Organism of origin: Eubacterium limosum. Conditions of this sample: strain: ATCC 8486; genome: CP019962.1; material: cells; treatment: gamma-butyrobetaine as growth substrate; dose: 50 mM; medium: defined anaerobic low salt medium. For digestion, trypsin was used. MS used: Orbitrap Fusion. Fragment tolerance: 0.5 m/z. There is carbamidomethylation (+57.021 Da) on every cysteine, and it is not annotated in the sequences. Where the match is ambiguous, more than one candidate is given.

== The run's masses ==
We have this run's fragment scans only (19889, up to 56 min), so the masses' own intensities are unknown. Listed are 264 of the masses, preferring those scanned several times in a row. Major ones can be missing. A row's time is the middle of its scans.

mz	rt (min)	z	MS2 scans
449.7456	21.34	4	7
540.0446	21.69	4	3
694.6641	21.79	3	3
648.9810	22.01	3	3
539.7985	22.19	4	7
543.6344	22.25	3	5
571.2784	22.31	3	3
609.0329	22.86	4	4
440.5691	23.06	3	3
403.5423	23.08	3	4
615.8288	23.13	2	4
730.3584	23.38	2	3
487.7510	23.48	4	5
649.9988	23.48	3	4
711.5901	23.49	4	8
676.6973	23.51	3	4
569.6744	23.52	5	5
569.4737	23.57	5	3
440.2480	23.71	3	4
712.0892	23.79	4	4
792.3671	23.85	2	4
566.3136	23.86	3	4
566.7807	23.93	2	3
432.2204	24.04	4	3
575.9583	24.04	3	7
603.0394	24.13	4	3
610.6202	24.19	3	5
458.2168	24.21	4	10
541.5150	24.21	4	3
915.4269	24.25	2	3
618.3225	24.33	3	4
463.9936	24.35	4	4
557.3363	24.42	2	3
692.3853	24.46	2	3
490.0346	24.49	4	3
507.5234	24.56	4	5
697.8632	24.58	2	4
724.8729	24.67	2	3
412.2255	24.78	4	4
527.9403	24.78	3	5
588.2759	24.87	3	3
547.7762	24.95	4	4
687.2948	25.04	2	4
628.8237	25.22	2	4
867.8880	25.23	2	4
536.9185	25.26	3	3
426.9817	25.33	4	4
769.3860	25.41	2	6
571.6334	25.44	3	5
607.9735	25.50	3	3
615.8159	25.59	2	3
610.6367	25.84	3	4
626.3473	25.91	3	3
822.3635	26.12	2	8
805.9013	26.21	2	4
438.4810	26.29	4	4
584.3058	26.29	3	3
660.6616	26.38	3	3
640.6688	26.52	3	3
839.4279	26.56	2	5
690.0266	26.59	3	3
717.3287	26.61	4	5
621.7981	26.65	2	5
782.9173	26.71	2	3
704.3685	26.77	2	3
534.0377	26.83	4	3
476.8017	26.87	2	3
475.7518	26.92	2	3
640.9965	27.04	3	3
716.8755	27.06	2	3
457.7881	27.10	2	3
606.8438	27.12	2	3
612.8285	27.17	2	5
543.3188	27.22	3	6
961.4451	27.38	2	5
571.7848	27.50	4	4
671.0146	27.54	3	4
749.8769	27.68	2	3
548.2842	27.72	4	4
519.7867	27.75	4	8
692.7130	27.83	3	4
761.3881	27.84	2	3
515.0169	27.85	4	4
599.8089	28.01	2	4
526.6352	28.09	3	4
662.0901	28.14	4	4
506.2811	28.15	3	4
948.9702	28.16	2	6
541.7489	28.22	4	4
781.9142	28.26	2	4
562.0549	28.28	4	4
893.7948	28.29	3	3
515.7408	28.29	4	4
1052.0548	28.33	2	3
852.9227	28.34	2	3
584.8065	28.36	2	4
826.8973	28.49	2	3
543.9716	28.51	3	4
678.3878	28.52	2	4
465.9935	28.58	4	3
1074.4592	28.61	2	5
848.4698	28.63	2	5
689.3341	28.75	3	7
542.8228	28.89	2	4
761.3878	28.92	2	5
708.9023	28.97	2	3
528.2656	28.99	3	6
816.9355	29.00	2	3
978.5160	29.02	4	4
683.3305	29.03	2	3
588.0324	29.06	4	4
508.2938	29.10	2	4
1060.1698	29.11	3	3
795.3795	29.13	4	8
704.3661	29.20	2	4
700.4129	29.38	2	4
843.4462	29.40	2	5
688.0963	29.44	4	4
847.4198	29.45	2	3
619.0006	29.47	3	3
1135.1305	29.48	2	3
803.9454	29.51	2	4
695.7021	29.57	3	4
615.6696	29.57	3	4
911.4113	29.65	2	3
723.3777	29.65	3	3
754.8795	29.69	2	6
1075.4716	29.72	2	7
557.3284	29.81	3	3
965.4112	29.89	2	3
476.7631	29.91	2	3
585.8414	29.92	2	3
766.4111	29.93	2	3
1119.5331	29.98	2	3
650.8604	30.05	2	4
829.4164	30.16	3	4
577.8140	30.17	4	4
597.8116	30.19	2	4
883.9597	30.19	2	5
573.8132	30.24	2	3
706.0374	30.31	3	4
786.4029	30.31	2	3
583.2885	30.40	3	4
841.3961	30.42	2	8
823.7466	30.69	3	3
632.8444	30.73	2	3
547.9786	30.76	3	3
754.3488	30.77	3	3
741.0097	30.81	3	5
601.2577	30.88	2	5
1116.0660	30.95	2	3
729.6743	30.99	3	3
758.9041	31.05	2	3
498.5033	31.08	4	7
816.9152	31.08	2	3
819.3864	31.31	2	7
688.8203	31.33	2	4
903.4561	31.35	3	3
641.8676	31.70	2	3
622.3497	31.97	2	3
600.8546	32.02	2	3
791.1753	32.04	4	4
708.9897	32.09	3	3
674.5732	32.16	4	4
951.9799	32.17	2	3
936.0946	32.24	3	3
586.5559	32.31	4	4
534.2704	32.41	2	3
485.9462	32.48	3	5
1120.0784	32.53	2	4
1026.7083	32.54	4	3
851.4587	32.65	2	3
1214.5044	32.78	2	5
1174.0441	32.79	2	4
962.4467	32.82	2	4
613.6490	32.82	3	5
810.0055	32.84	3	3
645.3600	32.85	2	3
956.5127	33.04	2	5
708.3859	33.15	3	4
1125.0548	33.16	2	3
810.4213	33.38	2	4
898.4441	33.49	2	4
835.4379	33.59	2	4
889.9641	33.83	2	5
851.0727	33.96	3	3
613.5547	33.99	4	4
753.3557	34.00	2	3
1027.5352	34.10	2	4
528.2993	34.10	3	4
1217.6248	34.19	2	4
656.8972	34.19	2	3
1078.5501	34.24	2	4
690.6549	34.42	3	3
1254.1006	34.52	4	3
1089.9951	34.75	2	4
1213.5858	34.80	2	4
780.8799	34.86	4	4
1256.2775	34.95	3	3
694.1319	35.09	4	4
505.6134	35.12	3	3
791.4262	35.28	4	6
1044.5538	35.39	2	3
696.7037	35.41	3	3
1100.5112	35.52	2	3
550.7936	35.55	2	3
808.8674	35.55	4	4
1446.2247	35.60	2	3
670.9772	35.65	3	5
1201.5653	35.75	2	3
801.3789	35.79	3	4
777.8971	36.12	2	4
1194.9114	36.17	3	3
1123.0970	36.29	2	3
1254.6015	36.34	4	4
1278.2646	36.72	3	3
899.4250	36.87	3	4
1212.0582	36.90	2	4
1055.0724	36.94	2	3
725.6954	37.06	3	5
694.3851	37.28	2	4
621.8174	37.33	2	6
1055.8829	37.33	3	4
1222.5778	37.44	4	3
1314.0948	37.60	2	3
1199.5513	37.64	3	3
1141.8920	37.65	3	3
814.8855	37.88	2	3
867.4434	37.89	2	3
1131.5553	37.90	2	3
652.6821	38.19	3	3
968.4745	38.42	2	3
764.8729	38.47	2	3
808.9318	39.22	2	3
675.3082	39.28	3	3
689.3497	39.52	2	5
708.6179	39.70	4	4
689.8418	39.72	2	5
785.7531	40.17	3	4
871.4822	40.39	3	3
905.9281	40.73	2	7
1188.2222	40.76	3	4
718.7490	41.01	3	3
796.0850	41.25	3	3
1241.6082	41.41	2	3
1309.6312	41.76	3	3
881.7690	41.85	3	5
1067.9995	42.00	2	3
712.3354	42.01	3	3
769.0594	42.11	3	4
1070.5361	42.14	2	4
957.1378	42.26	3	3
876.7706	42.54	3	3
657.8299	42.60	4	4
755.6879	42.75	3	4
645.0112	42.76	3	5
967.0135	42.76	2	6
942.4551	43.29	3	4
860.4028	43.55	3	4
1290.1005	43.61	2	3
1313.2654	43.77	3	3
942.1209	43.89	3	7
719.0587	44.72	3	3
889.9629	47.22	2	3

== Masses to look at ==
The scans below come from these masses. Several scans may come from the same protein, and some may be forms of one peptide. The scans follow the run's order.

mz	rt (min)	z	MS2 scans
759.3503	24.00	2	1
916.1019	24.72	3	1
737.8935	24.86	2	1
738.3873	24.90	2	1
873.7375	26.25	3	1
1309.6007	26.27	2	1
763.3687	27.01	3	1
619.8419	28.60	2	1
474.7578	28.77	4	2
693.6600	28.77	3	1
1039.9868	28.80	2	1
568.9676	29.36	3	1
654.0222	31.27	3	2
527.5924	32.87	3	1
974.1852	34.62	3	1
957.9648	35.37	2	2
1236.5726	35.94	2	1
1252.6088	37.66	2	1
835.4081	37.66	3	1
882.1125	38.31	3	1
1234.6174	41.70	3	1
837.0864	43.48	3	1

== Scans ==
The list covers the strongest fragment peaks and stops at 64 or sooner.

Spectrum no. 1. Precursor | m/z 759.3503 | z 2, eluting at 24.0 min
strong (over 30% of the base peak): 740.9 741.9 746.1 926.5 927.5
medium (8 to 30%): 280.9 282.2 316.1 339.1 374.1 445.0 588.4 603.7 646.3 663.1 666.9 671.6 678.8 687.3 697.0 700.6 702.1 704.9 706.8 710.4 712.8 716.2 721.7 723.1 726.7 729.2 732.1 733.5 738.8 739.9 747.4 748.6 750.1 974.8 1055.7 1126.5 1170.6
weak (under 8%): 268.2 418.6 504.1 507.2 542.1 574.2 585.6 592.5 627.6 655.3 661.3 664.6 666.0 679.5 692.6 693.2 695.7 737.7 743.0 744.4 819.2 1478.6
Sequences that fit: {"EM[+15.9949]DAEPIQGENIR": 0.90}
Source protein: 5-bromo-4-chloroindolyl phosphate hydrolysis protein (B2M23_10600, A0AAC9QYV4)
Interpreted peaks:
926.5 y8
927.5 y8 iso1
716.2 y6
445.0 b4-H2O
374.1 b3-H2O
1055.7 y9
588.4 y5
1126.5 y10
574.2 b5-H2O
661.3 a6

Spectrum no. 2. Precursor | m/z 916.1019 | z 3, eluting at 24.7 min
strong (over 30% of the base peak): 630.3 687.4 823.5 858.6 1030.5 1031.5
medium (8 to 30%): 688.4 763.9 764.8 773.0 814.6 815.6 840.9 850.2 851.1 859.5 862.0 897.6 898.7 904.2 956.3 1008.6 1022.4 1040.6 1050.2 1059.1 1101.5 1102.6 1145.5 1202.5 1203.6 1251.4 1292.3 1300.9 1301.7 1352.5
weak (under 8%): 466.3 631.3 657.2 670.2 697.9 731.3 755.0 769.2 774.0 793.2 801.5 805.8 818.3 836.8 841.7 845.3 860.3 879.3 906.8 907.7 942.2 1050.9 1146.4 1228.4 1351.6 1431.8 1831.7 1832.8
Sequences that fit: {"KNNTTQPGDTAGMEVTADPSTPEGTVK": 0.99}
Source protein: Lipoprotein (B2M23_17545, A0AAC9W4I9)
Interpreted peaks:
1030.5 y10
858.6 b17^2
687.4 b6
630.3 y6
823.5 b16^2
1031.5 y10 iso1
850.2 b17-H2O^2 or b17-NH3^2
1145.5 y23^2
1300.9 b26^2 or y26-H2O^2
1059.1 b21^2
773.0 b15^2
1202.5 y12
1101.5 y11
814.6 b16-H2O^2
1251.4 b25^2
763.9 b15-H2O^2
1203.6 y12 iso1
688.4 b6 iso1
1050.2 b21-H2O^2
897.6 y9-H2O
956.3 b9 or b19-H2O^2
1008.6 b20^2
631.3 y6 iso1
731.3 y7
1832.8 b18 iso1
670.2 b6-NH3
1831.7 b18
818.3 y8
845.3 y17^2

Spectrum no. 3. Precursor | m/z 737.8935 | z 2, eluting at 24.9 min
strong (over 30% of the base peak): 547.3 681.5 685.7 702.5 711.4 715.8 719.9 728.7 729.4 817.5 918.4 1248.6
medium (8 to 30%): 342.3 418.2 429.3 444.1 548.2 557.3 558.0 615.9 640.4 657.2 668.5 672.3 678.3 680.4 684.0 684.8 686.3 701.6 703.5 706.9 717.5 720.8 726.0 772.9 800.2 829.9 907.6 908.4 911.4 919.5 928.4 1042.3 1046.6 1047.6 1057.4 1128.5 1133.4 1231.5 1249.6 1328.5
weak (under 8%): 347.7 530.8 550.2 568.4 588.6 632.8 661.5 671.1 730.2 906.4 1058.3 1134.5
Sequences that fit: {"ILDSQTNGVEATVK": 0.99}
Source protein: Lipoprotein (B2M23_17545, A0AAC9W4I9)
Interpreted peaks:
728.7 precursor-H2O^2
918.4 y9
1248.6 y12
547.3 y5
681.5 y13^2
817.5 y8
919.5 y9 iso1
1249.6 y12 iso1
1133.4 y11
928.4 b9
1046.6 y10
557.3 b5
418.2 y4
1047.6 y10 iso1
1328.5 b13
640.4 b6-H2O
548.2 y5 iso1
1057.4 b10
429.3 b4
342.3 b3
1128.5 b11
911.4 b9-NH3
1134.5 y11 iso1
1058.3 b10 iso1

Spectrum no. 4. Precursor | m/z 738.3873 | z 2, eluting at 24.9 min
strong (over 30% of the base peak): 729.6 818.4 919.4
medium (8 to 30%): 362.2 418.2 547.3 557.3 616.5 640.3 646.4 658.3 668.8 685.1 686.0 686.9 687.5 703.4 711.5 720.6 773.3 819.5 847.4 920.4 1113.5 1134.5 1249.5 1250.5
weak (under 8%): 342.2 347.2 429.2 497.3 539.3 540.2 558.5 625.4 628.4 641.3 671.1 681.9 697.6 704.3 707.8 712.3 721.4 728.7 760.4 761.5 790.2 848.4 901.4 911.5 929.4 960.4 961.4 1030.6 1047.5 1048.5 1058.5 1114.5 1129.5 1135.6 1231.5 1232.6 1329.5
Compared with scan 3, this peptide measures about 0.99 Da heavier. Recurring here: that scan's b3, b4, b5, y4, y5 and y13^2.
Sequences that fit: {"ILDSQTN[+0.9840]GVEATVK": 0.99}
Source protein: Lipoprotein (B2M23_17545, A0AAC9W4I9)
Interpreted peaks:
729.6 precursor-H2O^2
919.4 y9
818.4 y8
1249.5 y12
703.4 y7
920.4 y9 iso1
1134.5 y11
658.3 b6
557.3 b5
547.3 y5
1250.5 y12 iso1
616.5 y12-H2O^2
819.5 y8 iso1
418.2 y4
640.3 b6-H2O
773.3 b7
646.4 y6
681.9 y13^2
1047.5 y10
704.3 y7 iso1
347.2 y3
625.4 y12^2
1058.5 b10
929.4 b9
342.2 b3
558.5 b5 iso1
1129.5 b11
1135.6 y11 iso1
628.4 y6-H2O
429.2 b4
1329.5 b13
911.5 b9-H2O
1232.6 y12-NH3
539.3 b5-H2O
1048.5 y10 iso1
1231.5 y12-H2O

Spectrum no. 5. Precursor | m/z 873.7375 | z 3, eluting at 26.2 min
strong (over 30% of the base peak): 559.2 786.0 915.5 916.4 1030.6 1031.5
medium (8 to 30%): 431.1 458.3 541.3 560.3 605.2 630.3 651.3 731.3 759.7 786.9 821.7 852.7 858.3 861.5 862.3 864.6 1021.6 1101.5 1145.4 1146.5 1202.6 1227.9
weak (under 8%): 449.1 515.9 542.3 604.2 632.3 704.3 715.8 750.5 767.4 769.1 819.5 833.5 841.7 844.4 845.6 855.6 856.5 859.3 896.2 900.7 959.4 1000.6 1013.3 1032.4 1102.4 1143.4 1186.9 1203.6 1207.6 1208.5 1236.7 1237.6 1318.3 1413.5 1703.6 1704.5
Sequences that fit: {"NNTTQPGDTAGMEVTADPSTPEGTVK isolated at M+1": 0.99}
Source protein: Lipoprotein (B2M23_17545, A0AAC9W4I9)
Interpreted peaks:
1030.6 y10 or y21^2
786.0 b16-H2O^2
915.5 y9
559.2 b5
916.4 y9 iso1
1145.4 y23^2
630.3 y6
458.3 y9^2
1021.6 y21-H2O^2
759.7 b15^2
731.3 y7
1101.5 y11
431.1 b4
852.7 b17^2
1202.6 y12
560.3 b5 iso1
651.3 y13^2
845.6 y17^2
715.8 y14^2
750.5 b15-H2O^2
1236.7 b25^2
1203.6 y12 iso1
1703.6 b17
1704.5 b17 iso1
1102.4 y11 iso1
896.2 y18^2
515.9 y10^2

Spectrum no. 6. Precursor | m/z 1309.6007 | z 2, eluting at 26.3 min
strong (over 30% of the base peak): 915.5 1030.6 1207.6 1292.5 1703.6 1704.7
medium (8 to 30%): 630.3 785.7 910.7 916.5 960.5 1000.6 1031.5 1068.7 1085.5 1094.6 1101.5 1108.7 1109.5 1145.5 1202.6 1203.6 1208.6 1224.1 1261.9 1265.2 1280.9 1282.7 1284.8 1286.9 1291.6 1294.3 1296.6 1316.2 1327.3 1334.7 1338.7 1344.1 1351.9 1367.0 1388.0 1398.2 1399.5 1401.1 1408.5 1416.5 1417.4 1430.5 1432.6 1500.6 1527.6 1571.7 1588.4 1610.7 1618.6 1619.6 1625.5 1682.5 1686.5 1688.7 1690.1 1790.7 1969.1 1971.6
Relative to scan 2, the neutral mass is about 128.10 Da lighter. The peaks in common include scan 2's y6, y10, y11 and y12. Moved by the same mass: that scan's b18 to 1703.6 (b17 here).
Sequences that fit: {"NNTTQPGDTAGMEVTADPSTPEGTVK": 0.90}
Source protein: Lipoprotein (B2M23_17545, A0AAC9W4I9)
Interpreted peaks:
915.5 y9
1703.6 b17
1704.7 b17 iso1
1030.6 y10
1618.6 y16
1202.6 y12
630.3 y6
1416.5 b14
1790.7 y18
1101.5 y11
916.5 y9 iso1
1571.7 b16-NH3
1031.5 y10 iso1
1619.6 y16 iso1
1500.6 b15-NH3
1203.6 y12 iso1
1094.6 y22^2
1430.5 y14
1399.5 b14-NH3
1417.4 b14 iso1
1000.6 b10

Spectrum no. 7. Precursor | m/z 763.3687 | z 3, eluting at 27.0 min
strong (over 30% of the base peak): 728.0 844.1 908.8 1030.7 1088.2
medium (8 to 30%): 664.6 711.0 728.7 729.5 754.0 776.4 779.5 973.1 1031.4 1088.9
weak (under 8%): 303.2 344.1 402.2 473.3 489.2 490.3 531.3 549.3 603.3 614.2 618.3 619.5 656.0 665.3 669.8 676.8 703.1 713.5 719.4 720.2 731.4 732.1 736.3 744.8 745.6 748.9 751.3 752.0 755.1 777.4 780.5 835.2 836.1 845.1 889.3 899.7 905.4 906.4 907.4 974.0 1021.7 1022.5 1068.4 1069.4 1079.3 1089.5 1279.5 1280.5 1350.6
Sequences that fit: {"IDDEEETETETQVVERPLR": 0.99}
Source protein: 5-bromo-4-chloroindolyl phosphate hydrolysis protein (B2M23_10600, A0AAC9QYV4)
Interpreted peaks:
1030.7 y17^2
1088.2 y18^2
908.8 y15^2
844.1 y14^2
779.5 y13^2
711.0 b12^2
973.1 y16^2
664.6 y11^2
731.4 b6
549.3 y9^2
344.1 b3
473.3 b4

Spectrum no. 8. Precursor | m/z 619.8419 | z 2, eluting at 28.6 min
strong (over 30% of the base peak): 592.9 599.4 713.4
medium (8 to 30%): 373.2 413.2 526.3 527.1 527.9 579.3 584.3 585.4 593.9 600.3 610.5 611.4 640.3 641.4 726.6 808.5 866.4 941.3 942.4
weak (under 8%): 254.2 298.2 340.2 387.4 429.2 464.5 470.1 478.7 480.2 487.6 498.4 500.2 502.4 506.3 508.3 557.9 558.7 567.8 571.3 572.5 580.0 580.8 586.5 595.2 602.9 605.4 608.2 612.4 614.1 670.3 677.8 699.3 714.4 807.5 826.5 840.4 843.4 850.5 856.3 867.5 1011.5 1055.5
Sequences that fit: {"ALIDINPEPTR": 0.99}
Source protein: Selenium-dependent xanthine dehydrogenase (xdh, A0ABT5UPW7)
Interpreted peaks:
599.4 y5
713.4 y6
584.3 y10^2
640.3 b6
527.9 y9^2
600.3 y5 iso1
941.3 y8
373.2 y3
526.3 b5
413.2 b4
641.4 b6 iso1
866.4 b8
942.4 y8 iso1
826.5 y7
714.4 y6 iso1
867.5 b8 iso1
298.2 b3
508.3 b5-H2O

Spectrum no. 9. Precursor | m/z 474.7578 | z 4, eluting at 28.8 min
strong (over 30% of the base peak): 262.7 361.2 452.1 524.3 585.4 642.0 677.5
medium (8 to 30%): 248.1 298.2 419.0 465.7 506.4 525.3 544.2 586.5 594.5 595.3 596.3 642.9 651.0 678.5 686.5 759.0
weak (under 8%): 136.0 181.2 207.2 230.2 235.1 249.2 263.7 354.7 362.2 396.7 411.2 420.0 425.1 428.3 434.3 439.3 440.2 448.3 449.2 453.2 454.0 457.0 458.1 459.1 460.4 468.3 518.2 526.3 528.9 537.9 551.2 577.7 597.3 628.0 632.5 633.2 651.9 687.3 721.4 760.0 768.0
Sequences that fit: {"EDVSVQHHAALIAYLTK isolated at M+1": 0.99}
Source protein: Selenium-dependent xanthine dehydrogenase (xdh, A0ABT5UPW7)
Interpreted peaks:
677.5 b13-H2O^2
642.0 b12-H2O^2
585.4 b11-H2O^2
524.3 y4
361.2 y3
262.7 y4^2
595.3 y5
298.2 y5^2
759.0 b14-H2O^2
525.3 y4 iso1
594.5 b11^2
651.0 b12^2
686.5 b13^2
248.1 y2
596.3 y5 iso1
362.2 y3 iso1
136.0 imm Y
537.9 b10^2

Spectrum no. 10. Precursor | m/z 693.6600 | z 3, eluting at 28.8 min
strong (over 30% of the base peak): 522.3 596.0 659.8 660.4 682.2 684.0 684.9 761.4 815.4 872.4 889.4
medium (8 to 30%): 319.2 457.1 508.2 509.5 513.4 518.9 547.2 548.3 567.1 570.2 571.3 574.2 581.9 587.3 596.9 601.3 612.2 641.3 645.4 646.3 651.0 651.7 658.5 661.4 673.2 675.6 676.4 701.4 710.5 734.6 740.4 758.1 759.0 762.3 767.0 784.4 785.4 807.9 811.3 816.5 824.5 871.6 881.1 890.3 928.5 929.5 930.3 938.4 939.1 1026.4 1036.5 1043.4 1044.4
Sequences that fit: {"ACTHAAGPYNFQTIDIDGK": 0.99}
Source protein: Selenium-dependent xanthine dehydrogenase (xdh, A0ABT5UPW7)
Interpreted peaks:
596.0 b11^2
761.4 y7
660.4 y6
815.4 b15-H2O^2
659.8 b12^2
889.4 y8
522.3 b10^2
929.5 b17-H2O^2 or b9
547.2 y5
710.5 b13^2
762.3 y7 iso1
1043.4 b10
881.1 b16^2
890.3 y8 iso1
518.9 y9^2
767.0 b14^2
661.4 y6 iso1
938.4 b17^2
612.2 b6
1044.4 b10 iso1
824.5 b15^2
1036.5 y9
701.4 b13-H2O^2
319.2 y3
548.3 y5 iso1
734.6 y13^2
641.3 a7

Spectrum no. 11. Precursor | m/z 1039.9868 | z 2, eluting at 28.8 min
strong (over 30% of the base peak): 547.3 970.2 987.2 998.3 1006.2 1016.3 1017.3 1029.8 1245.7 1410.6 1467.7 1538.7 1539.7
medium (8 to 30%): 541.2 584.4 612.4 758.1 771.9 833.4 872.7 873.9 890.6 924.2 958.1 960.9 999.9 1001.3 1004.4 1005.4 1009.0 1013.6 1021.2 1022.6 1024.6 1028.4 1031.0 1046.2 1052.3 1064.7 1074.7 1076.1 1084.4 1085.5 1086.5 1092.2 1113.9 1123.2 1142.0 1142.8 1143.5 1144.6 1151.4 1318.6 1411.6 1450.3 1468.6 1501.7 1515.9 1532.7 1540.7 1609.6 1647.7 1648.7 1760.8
Sequences that fit: {"ACTHAAGPYNFQTIDIDGK": 0.99}
Source protein: Selenium-dependent xanthine dehydrogenase (xdh, A0ABT5UPW7)
Interpreted peaks:
1467.7 y13
1538.7 y14
1539.7 y14 iso1
547.3 y5
1410.6 y12
1318.6 b12
873.9 y16^2
1648.7 b15 iso1
1532.7 b14
612.4 b6
1647.7 b15
1760.8 b16
1468.6 y13 iso1
541.2 b5
1411.6 y12 iso1
1004.4 y18^2
1609.6 y15

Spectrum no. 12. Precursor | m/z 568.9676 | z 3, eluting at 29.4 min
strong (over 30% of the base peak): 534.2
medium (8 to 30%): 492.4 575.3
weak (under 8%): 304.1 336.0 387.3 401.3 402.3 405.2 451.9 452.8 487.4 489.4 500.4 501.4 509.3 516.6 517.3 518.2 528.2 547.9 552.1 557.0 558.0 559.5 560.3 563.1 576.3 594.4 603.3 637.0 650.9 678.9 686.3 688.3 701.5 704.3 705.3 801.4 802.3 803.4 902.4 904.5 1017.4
Sequences that fit: {"MADKEIITVEGLTER": 0.99}
Source protein: Selenium-dependent xanthine dehydrogenase (xdh, A0ABT5UPW7)
Interpreted peaks:
575.3 y5
492.4 b9-H2O^2
704.3 y6
594.4 b11^2
405.2 y3
650.9 b12^2
801.4 b7
452.8 y8^2
701.5 b13^2
705.3 y6 iso1
576.3 y5 iso1
518.2 y4
451.9 b8^2
563.1 precursor-H2O^3
304.1 y2
902.4 b8
802.3 b7 iso1
904.5 y8

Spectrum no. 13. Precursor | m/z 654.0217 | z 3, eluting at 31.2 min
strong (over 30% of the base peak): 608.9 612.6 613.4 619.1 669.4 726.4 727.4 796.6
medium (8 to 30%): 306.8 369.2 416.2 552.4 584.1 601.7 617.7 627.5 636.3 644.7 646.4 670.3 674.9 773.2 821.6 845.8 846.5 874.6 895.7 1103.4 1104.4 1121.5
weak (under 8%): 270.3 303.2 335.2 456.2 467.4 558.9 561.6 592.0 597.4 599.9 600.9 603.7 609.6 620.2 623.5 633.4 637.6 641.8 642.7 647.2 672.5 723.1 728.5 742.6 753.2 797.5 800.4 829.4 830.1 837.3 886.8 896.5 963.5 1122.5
Sequences that fit: {"AVVVSDTGAYASLGGPVLQR": 0.99}
Source protein: Selenium-dependent xanthine dehydrogenase (xdh, A0ABT5UPW7)
Interpreted peaks:
608.9 b13-H2O^2
726.4 y7
669.4 y6
727.4 y7 iso1
796.6 y16^2
895.7 y18^2
617.7 b13^2
845.8 y17^2
646.4 b14^2
674.9 b15^2
552.4 b12-H2O^2
773.2 b17^2
670.3 y6 iso1
306.8 y5^2
416.2 y3
369.2 b4
636.3 y13-NH3^2 or y13-H2O^2
644.7 y13^2
1121.5 b12
1122.5 b12 iso1
963.5 b10
800.4 b9
303.2 y2
270.3 b3
456.2 b5
335.2 y6^2

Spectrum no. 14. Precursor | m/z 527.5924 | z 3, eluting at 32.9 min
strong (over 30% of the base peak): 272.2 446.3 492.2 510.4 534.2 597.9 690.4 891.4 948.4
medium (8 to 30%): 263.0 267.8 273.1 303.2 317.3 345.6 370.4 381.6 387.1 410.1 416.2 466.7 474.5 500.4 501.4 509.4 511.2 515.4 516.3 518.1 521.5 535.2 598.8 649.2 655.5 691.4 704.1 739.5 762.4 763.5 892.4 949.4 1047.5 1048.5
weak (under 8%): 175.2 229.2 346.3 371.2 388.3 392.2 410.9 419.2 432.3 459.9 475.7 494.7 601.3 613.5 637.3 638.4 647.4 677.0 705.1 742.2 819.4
Sequences that fit: {"VEYEQLEGVFDPR": 0.99}
Source protein: Selenium-dependent xanthine dehydrogenase (xdh, A0ABT5UPW7)
Interpreted peaks:
272.2 y2
534.2 y4
948.4 b8
446.3 b7^2
597.9 b10^2
690.4 y6
891.4 b7
949.4 b8 iso1
387.1 y3
1047.5 b9
535.2 y4 iso1
515.4 b9-H2O^2
649.2 b5
691.4 y6 iso1
762.4 b6
267.8 y4^2
1048.5 b9 iso1
345.6 y6^2
410.1 y7^2
704.1 b12^2
466.7 y8^2
892.4 b7 iso1
655.5 b11^2
317.3 y5^2
381.6 b6^2
763.5 b6 iso1
229.2 b2
388.3 y3 iso1
175.2 y1
392.2 b3
819.4 y7
677.0 y11^2

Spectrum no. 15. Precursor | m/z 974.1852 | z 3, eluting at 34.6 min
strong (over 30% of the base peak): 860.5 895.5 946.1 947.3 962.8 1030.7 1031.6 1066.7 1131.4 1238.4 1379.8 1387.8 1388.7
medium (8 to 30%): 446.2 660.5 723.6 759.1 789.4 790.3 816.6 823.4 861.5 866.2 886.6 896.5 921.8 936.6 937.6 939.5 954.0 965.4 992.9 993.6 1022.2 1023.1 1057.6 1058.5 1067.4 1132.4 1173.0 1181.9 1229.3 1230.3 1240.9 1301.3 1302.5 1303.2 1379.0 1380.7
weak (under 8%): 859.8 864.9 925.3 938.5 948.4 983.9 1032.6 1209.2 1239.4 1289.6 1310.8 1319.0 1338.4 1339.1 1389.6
Sequences that fit: {"NAVRPGEVLPNGQIADSATGIAETLEAVK": 0.99}
Source protein: Selenium-dependent xanthine dehydrogenase (xdh, A0ABT5UPW7)
Interpreted peaks:
1387.8 b28^2
1030.7 y10
1131.4 b23^2
860.5 y8
1031.6 y10 iso1
946.1 b19^2
1066.7 b22^2
1238.4 b25^2
895.5 b18^2
936.6 b9
1379.0 b28-H2O^2
1022.2 b21-H2O^2
759.1 b15^2
789.4 y7
937.6 b9 iso1
861.5 y8 iso1
1229.3 b25-H2O^2
886.6 b18-H2O^2
992.9 y20^2
660.5 y6
816.6 b16^2
823.4 b8
723.6 b14^2
446.2 y4
790.3 y7 iso1
1181.9 b24^2
1240.9 y25^2
1057.6 b22-H2O^2
1338.4 b27^2
983.9 y20-H2O^2
1289.6 y13
859.8 b17^2
1319.0 y26^2

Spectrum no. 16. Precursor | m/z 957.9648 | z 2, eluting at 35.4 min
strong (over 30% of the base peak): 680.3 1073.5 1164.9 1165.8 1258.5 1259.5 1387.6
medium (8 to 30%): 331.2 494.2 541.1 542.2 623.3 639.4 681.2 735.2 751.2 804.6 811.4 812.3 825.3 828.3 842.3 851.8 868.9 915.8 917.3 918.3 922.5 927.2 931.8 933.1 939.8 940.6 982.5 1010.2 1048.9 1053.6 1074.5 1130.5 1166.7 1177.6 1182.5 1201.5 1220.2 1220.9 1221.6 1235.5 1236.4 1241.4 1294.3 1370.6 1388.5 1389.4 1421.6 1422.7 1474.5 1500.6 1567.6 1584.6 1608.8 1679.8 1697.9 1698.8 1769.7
Sequences that fit: {"TLAELEGQDFMGEYLAK": 0.99}
Source protein: Selenium-dependent xanthine dehydrogenase (xdh, A0ABT5UPW7)
Interpreted peaks:
1258.5 y11
680.3 y6
1073.5 y9
1387.6 y12
1259.5 y11 iso1
811.4 y7
1388.5 y12 iso1
494.2 y4
1584.6 b14
1421.6 b13
1235.5 b11
1201.5 y10
842.3 b8
1074.5 y9 iso1
1500.6 y13
331.2 y3
812.3 y7 iso1
1370.6 y12-NH3
1422.7 b13 iso1
825.3 b8-NH3
681.2 y6 iso1
623.3 y5
1567.6 b14-NH3

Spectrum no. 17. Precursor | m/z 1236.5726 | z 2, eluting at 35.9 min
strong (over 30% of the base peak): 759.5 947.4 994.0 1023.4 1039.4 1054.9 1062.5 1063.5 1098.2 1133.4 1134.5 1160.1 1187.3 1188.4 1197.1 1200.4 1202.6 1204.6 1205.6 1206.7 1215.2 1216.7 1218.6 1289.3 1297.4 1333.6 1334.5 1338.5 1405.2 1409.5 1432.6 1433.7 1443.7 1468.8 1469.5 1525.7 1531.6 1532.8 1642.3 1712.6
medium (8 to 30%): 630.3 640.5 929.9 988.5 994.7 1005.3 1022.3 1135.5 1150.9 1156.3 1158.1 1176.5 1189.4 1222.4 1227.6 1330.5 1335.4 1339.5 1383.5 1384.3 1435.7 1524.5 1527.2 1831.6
Sequences that fit: {"YAEFEGNEVVEAADGMEAVELAK isolated at M+1": 0.99}
Source protein: Stage 0 sporulation protein A homolog (B2M23_17170, A0AAC9QW51)
Interpreted peaks:
1333.6 y13
1062.5 y10
1338.5 b12
1432.6 y14
1334.5 y13 iso1
947.4 y9
1133.4 y11
1531.6 y15
1039.4 b9
1409.5 b13
759.5 y7
1134.5 y11 iso1
1204.6 y12
1712.6 b16
1063.5 y10 iso1
1339.5 b12 iso1
630.3 y6
1022.3 b9-NH3
1524.5 b14

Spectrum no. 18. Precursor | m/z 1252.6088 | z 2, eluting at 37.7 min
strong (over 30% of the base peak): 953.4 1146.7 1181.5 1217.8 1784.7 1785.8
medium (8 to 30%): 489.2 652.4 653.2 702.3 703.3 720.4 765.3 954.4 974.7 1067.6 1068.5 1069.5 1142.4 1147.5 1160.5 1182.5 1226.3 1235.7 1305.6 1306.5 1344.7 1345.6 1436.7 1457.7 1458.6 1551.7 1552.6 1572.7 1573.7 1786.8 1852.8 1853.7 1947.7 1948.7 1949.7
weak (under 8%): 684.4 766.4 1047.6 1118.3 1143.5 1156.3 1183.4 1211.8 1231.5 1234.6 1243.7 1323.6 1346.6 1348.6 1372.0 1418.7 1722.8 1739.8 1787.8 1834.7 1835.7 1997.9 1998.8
Sequences that fit: {"VLGTGEYPDDLYLDGMIYGSAVR": 0.99}
Source protein: Selenium-dependent xanthine dehydrogenase (xdh, A0ABT5UPW7)
Interpreted peaks:
1784.7 y16
1785.8 y16 iso1
1146.7 y21^2
1181.5 y11
953.4 y9
652.4 y6
1068.5 y10
702.3 b7-H2O
1344.7 y12
1345.6 y12 iso1
765.3 y7
1069.5 y10 iso1
1182.5 y11 iso1
974.7 y17^2
1552.6 b14 iso1
1551.7 b14
1457.7 y13
1458.6 y13 iso1
954.4 y9 iso1
1436.7 b13
1142.4 b11-H2O
1852.8 b17
1067.6 y19^2
1573.7 y14 iso1
1947.7 y17
703.3 b7-H2O iso1
1853.7 b17 iso1
489.2 y5
1305.6 b12-H2O
1306.5 b12-H2O iso1
1572.7 y14
653.2 y6 iso1
1160.5 b11
720.4 b7 or y13-H2O^2
1143.5 b11-H2O iso1
1323.6 b12
1835.7 b17-H2O iso1
1243.7 precursor-H2O^2
1834.7 b17-H2O
766.4 y7 iso1
1418.7 b13-H2O
1997.9 b18-H2O
1739.8 b16
1998.8 b18-H2O iso1

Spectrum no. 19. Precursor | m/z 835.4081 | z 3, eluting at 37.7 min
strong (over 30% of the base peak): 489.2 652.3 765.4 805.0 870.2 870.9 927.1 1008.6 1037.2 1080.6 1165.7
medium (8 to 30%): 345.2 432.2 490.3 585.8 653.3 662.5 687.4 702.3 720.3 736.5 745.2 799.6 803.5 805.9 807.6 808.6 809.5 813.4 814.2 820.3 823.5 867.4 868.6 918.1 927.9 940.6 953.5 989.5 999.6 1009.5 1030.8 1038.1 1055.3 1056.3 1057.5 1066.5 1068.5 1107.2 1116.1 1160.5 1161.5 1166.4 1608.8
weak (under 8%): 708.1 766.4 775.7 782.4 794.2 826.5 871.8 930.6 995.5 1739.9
The same neutral mass as scan 18, in a different charge state and at about the same time. Shared peaks include scan 18's b11, b16, y5, y6, y7, y9 and y10.
Sequences that fit: {"VLGTGEYPDDLYLDGMIYGSAVR": 0.90}
Source protein: Selenium-dependent xanthine dehydrogenase (xdh, A0ABT5UPW7)
Interpreted peaks:
927.1 b17^2
652.3 y6
1008.6 b18^2
805.0 b15^2
1165.7 b22^2
489.2 y5
870.2 b16^2
1080.6 b20^2
765.4 y7
1037.2 b19^2
1107.2 b21-H2O^2
999.6 b18-H2O^2
662.5 b12^2
653.3 y6 iso1
432.2 y4
953.5 y9
720.3 b7
1068.5 y10
918.1 b17-H2O^2
490.3 y5 iso1
1608.8 b15
1116.1 b21^2
702.3 b7-H2O
345.2 y3
1160.5 b11
766.4 y7 iso1
1739.9 b16

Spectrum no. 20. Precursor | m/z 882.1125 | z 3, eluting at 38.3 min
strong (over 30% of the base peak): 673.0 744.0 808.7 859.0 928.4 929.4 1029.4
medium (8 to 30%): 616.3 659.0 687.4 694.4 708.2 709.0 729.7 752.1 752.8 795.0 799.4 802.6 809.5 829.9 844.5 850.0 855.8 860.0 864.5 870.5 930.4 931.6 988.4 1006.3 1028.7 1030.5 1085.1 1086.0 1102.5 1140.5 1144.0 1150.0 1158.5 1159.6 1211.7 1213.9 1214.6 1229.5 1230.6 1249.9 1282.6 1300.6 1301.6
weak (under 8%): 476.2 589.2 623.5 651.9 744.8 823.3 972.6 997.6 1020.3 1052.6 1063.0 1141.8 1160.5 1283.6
Sequences that fit: {"TTHYIGDAICLVAAETPEILEEAK": 0.99}
Source protein: Selenium-dependent xanthine dehydrogenase (xdh, A0ABT5UPW7)
Interpreted peaks:
859.0 b16^2
928.4 y8
808.7 b15^2
929.4 y8 iso1
1029.4 y9
744.0 b14^2
673.0 b12^2
1158.5 y10
1085.1 b20^2
1030.5 y9 iso1
850.0 b16-H2O^2
1028.7 b19^2
1229.5 y11
1140.5 y10-H2O or b21-H2O^2
1300.6 y12
1150.0 b21^2
1159.6 y10 iso1
708.2 b13^2
1282.6 y12-H2O
1230.6 y11 iso1
799.4 b15-H2O^2
616.3 b5
1301.6 y12 iso1
476.2 y4
623.5 b11^2
589.2 y5

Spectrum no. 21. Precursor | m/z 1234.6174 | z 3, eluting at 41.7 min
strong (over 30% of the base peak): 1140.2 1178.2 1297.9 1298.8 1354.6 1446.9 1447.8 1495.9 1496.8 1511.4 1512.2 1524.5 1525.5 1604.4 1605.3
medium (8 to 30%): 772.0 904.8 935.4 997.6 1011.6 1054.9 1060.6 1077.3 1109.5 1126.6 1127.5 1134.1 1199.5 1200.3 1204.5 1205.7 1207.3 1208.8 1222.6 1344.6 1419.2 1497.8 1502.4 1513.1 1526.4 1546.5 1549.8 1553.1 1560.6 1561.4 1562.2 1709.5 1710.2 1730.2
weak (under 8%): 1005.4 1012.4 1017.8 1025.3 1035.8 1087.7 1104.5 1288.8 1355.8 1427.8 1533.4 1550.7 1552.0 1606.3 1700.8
Sequences that fit: {"AVNPISVEGQIEGGVVMGMGYALTEQYELDHGIPK": 0.90}
Source protein: Selenium-dependent xanthine dehydrogenase (xdh, A0ABT5UPW7)
Interpreted peaks:
1140.2 y32^3
1511.4 y28^2
1297.9 y24^2
1446.9 y27^2
1604.4 y30^2
1354.6 y25^2
1178.2 y33^3
1204.5 y22^2
1709.5 y32^2
1126.6 y20^2
1730.2 b33^2
1011.6 y18^2
1077.3 y19^2
1560.6 y29^2
935.4 b19^2
1199.5 y10
1200.3 y10 iso1
1549.8 b16
772.0 y13^2
1502.4 y28-H2O^2
1550.7 b16 iso1
1288.8 y24-H2O^2

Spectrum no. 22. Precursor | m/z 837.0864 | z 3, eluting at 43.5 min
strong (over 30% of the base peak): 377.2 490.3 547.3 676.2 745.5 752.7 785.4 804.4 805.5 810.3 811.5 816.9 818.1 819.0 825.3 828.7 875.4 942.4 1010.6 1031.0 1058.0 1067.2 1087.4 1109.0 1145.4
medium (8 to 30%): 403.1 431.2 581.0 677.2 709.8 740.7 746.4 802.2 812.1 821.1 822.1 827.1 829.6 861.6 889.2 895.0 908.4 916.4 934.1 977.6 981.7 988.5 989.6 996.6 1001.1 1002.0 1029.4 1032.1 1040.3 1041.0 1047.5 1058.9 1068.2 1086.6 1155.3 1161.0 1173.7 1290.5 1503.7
Sequences that fit: {"AMDISTDITVLETMLAQEGLTEK": 0.99}
Source protein: 5-bromo-4-chloroindolyl phosphate hydrolysis protein (B2M23_10600, A0AAC9QYV4)
Interpreted peaks:
875.4 y8
1067.2 b20^2
547.3 y5
804.4 y7
1010.6 b19^2
676.2 y6
818.1 b15^2
490.3 y4
377.2 y3
1058.0 b20-H2O^2
1047.5 b10
988.5 y9
581.0 b11^2
1040.3 y19^2
1029.4 b10-H2O
431.2 b4
908.4 b17-H2O^2
996.6 y18^2
1503.7 b14-H2O
677.2 y6 iso1
989.6 y9 iso1

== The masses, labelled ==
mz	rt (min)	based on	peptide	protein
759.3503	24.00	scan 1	EM[+15.9949]DAEPIQGENIR	5-bromo-4-chloroindolyl phosphate hydrolysis protein (A0AAC9QYV4)
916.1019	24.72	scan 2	KNNTTQPGDTAGMEVTADPSTPEGTVK	Lipoprotein (A0AAC9W4I9)
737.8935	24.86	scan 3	ILDSQTNGVEATVK	Lipoprotein (A0AAC9W4I9)
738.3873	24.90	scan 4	ILDSQTN[+0.9840]GVEATVK	Lipoprotein (A0AAC9W4I9)
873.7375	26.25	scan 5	NNTTQPGDTAGMEVTADPSTPEGTVK isolated at M+1	Lipoprotein (A0AAC9W4I9)
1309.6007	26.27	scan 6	NNTTQPGDTAGMEVTADPSTPEGTVK	Lipoprotein (A0AAC9W4I9)
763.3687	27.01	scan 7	IDDEEETETETQVVERPLR	5-bromo-4-chloroindolyl phosphate hydrolysis protein (A0AAC9QYV4)
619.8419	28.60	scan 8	ALIDINPEPTR	xdh
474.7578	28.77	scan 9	EDVSVQHHAALIAYLTK isolated at M+1	xdh
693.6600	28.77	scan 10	ACTHAAGPYNFQTIDIDGK	xdh
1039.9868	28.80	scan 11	ACTHAAGPYNFQTIDIDGK	xdh
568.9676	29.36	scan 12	MADKEIITVEGLTER	xdh
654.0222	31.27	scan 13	AVVVSDTGAYASLGGPVLQR	xdh
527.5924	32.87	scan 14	VEYEQLEGVFDPR	xdh
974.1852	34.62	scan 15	NAVRPGEVLPNGQIADSATGIAETLEAVK	xdh
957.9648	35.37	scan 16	TLAELEGQDFMGEYLAK	xdh
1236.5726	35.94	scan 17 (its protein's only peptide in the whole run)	YAEFEGNEVVEAADGMEAVELAK isolated at M+1	Stage 0 sporulation protein A homolog (A0AAC9QW51) (rests on one peptide)
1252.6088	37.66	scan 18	VLGTGEYPDDLYLDGMIYGSAVR	xdh
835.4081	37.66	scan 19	VLGTGEYPDDLYLDGMIYGSAVR	xdh
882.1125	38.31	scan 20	TTHYIGDAICLVAAETPEILEEAK	xdh
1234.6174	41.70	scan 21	AVNPISVEGQIEGGVVMGMGYALTEQYELDHGIPK	xdh
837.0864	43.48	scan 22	AMDISTDITVLETMLAQEGLTEK	5-bromo-4-chloroindolyl phosphate hydrolysis protein (A0AAC9QYV4)

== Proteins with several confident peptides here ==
- Scans 1, 7 and 22: 3 peptides of 5-bromo-4-chloroindolyl phosphate hydrolysis protein (B2M23_10600, A0AAC9QYV4). These scans cover residues 66-84, 337-349 and 378-400 of its 407 residues.
- Scans 2, 3, 4, 5 and 6: 3 peptides of Lipoprotein (B2M23_17545, A0AAC9W4I9). These scans cover residues 25-51 and 114-127 of its 213 residues.
- Scans 8, 9, 10, 11, 12, 13, 14, 15, 16, 18, 19, 20 and 21: 11 peptides of Selenium-dependent xanthine dehydrogenase (xdh, A0ABT5UPW7). These scans cover residues 63-77, 107-117, 176-198, 251-274, 279-291, 402-418, 459-497, 543-571, 686-702 and 746-780 of its 856 residues.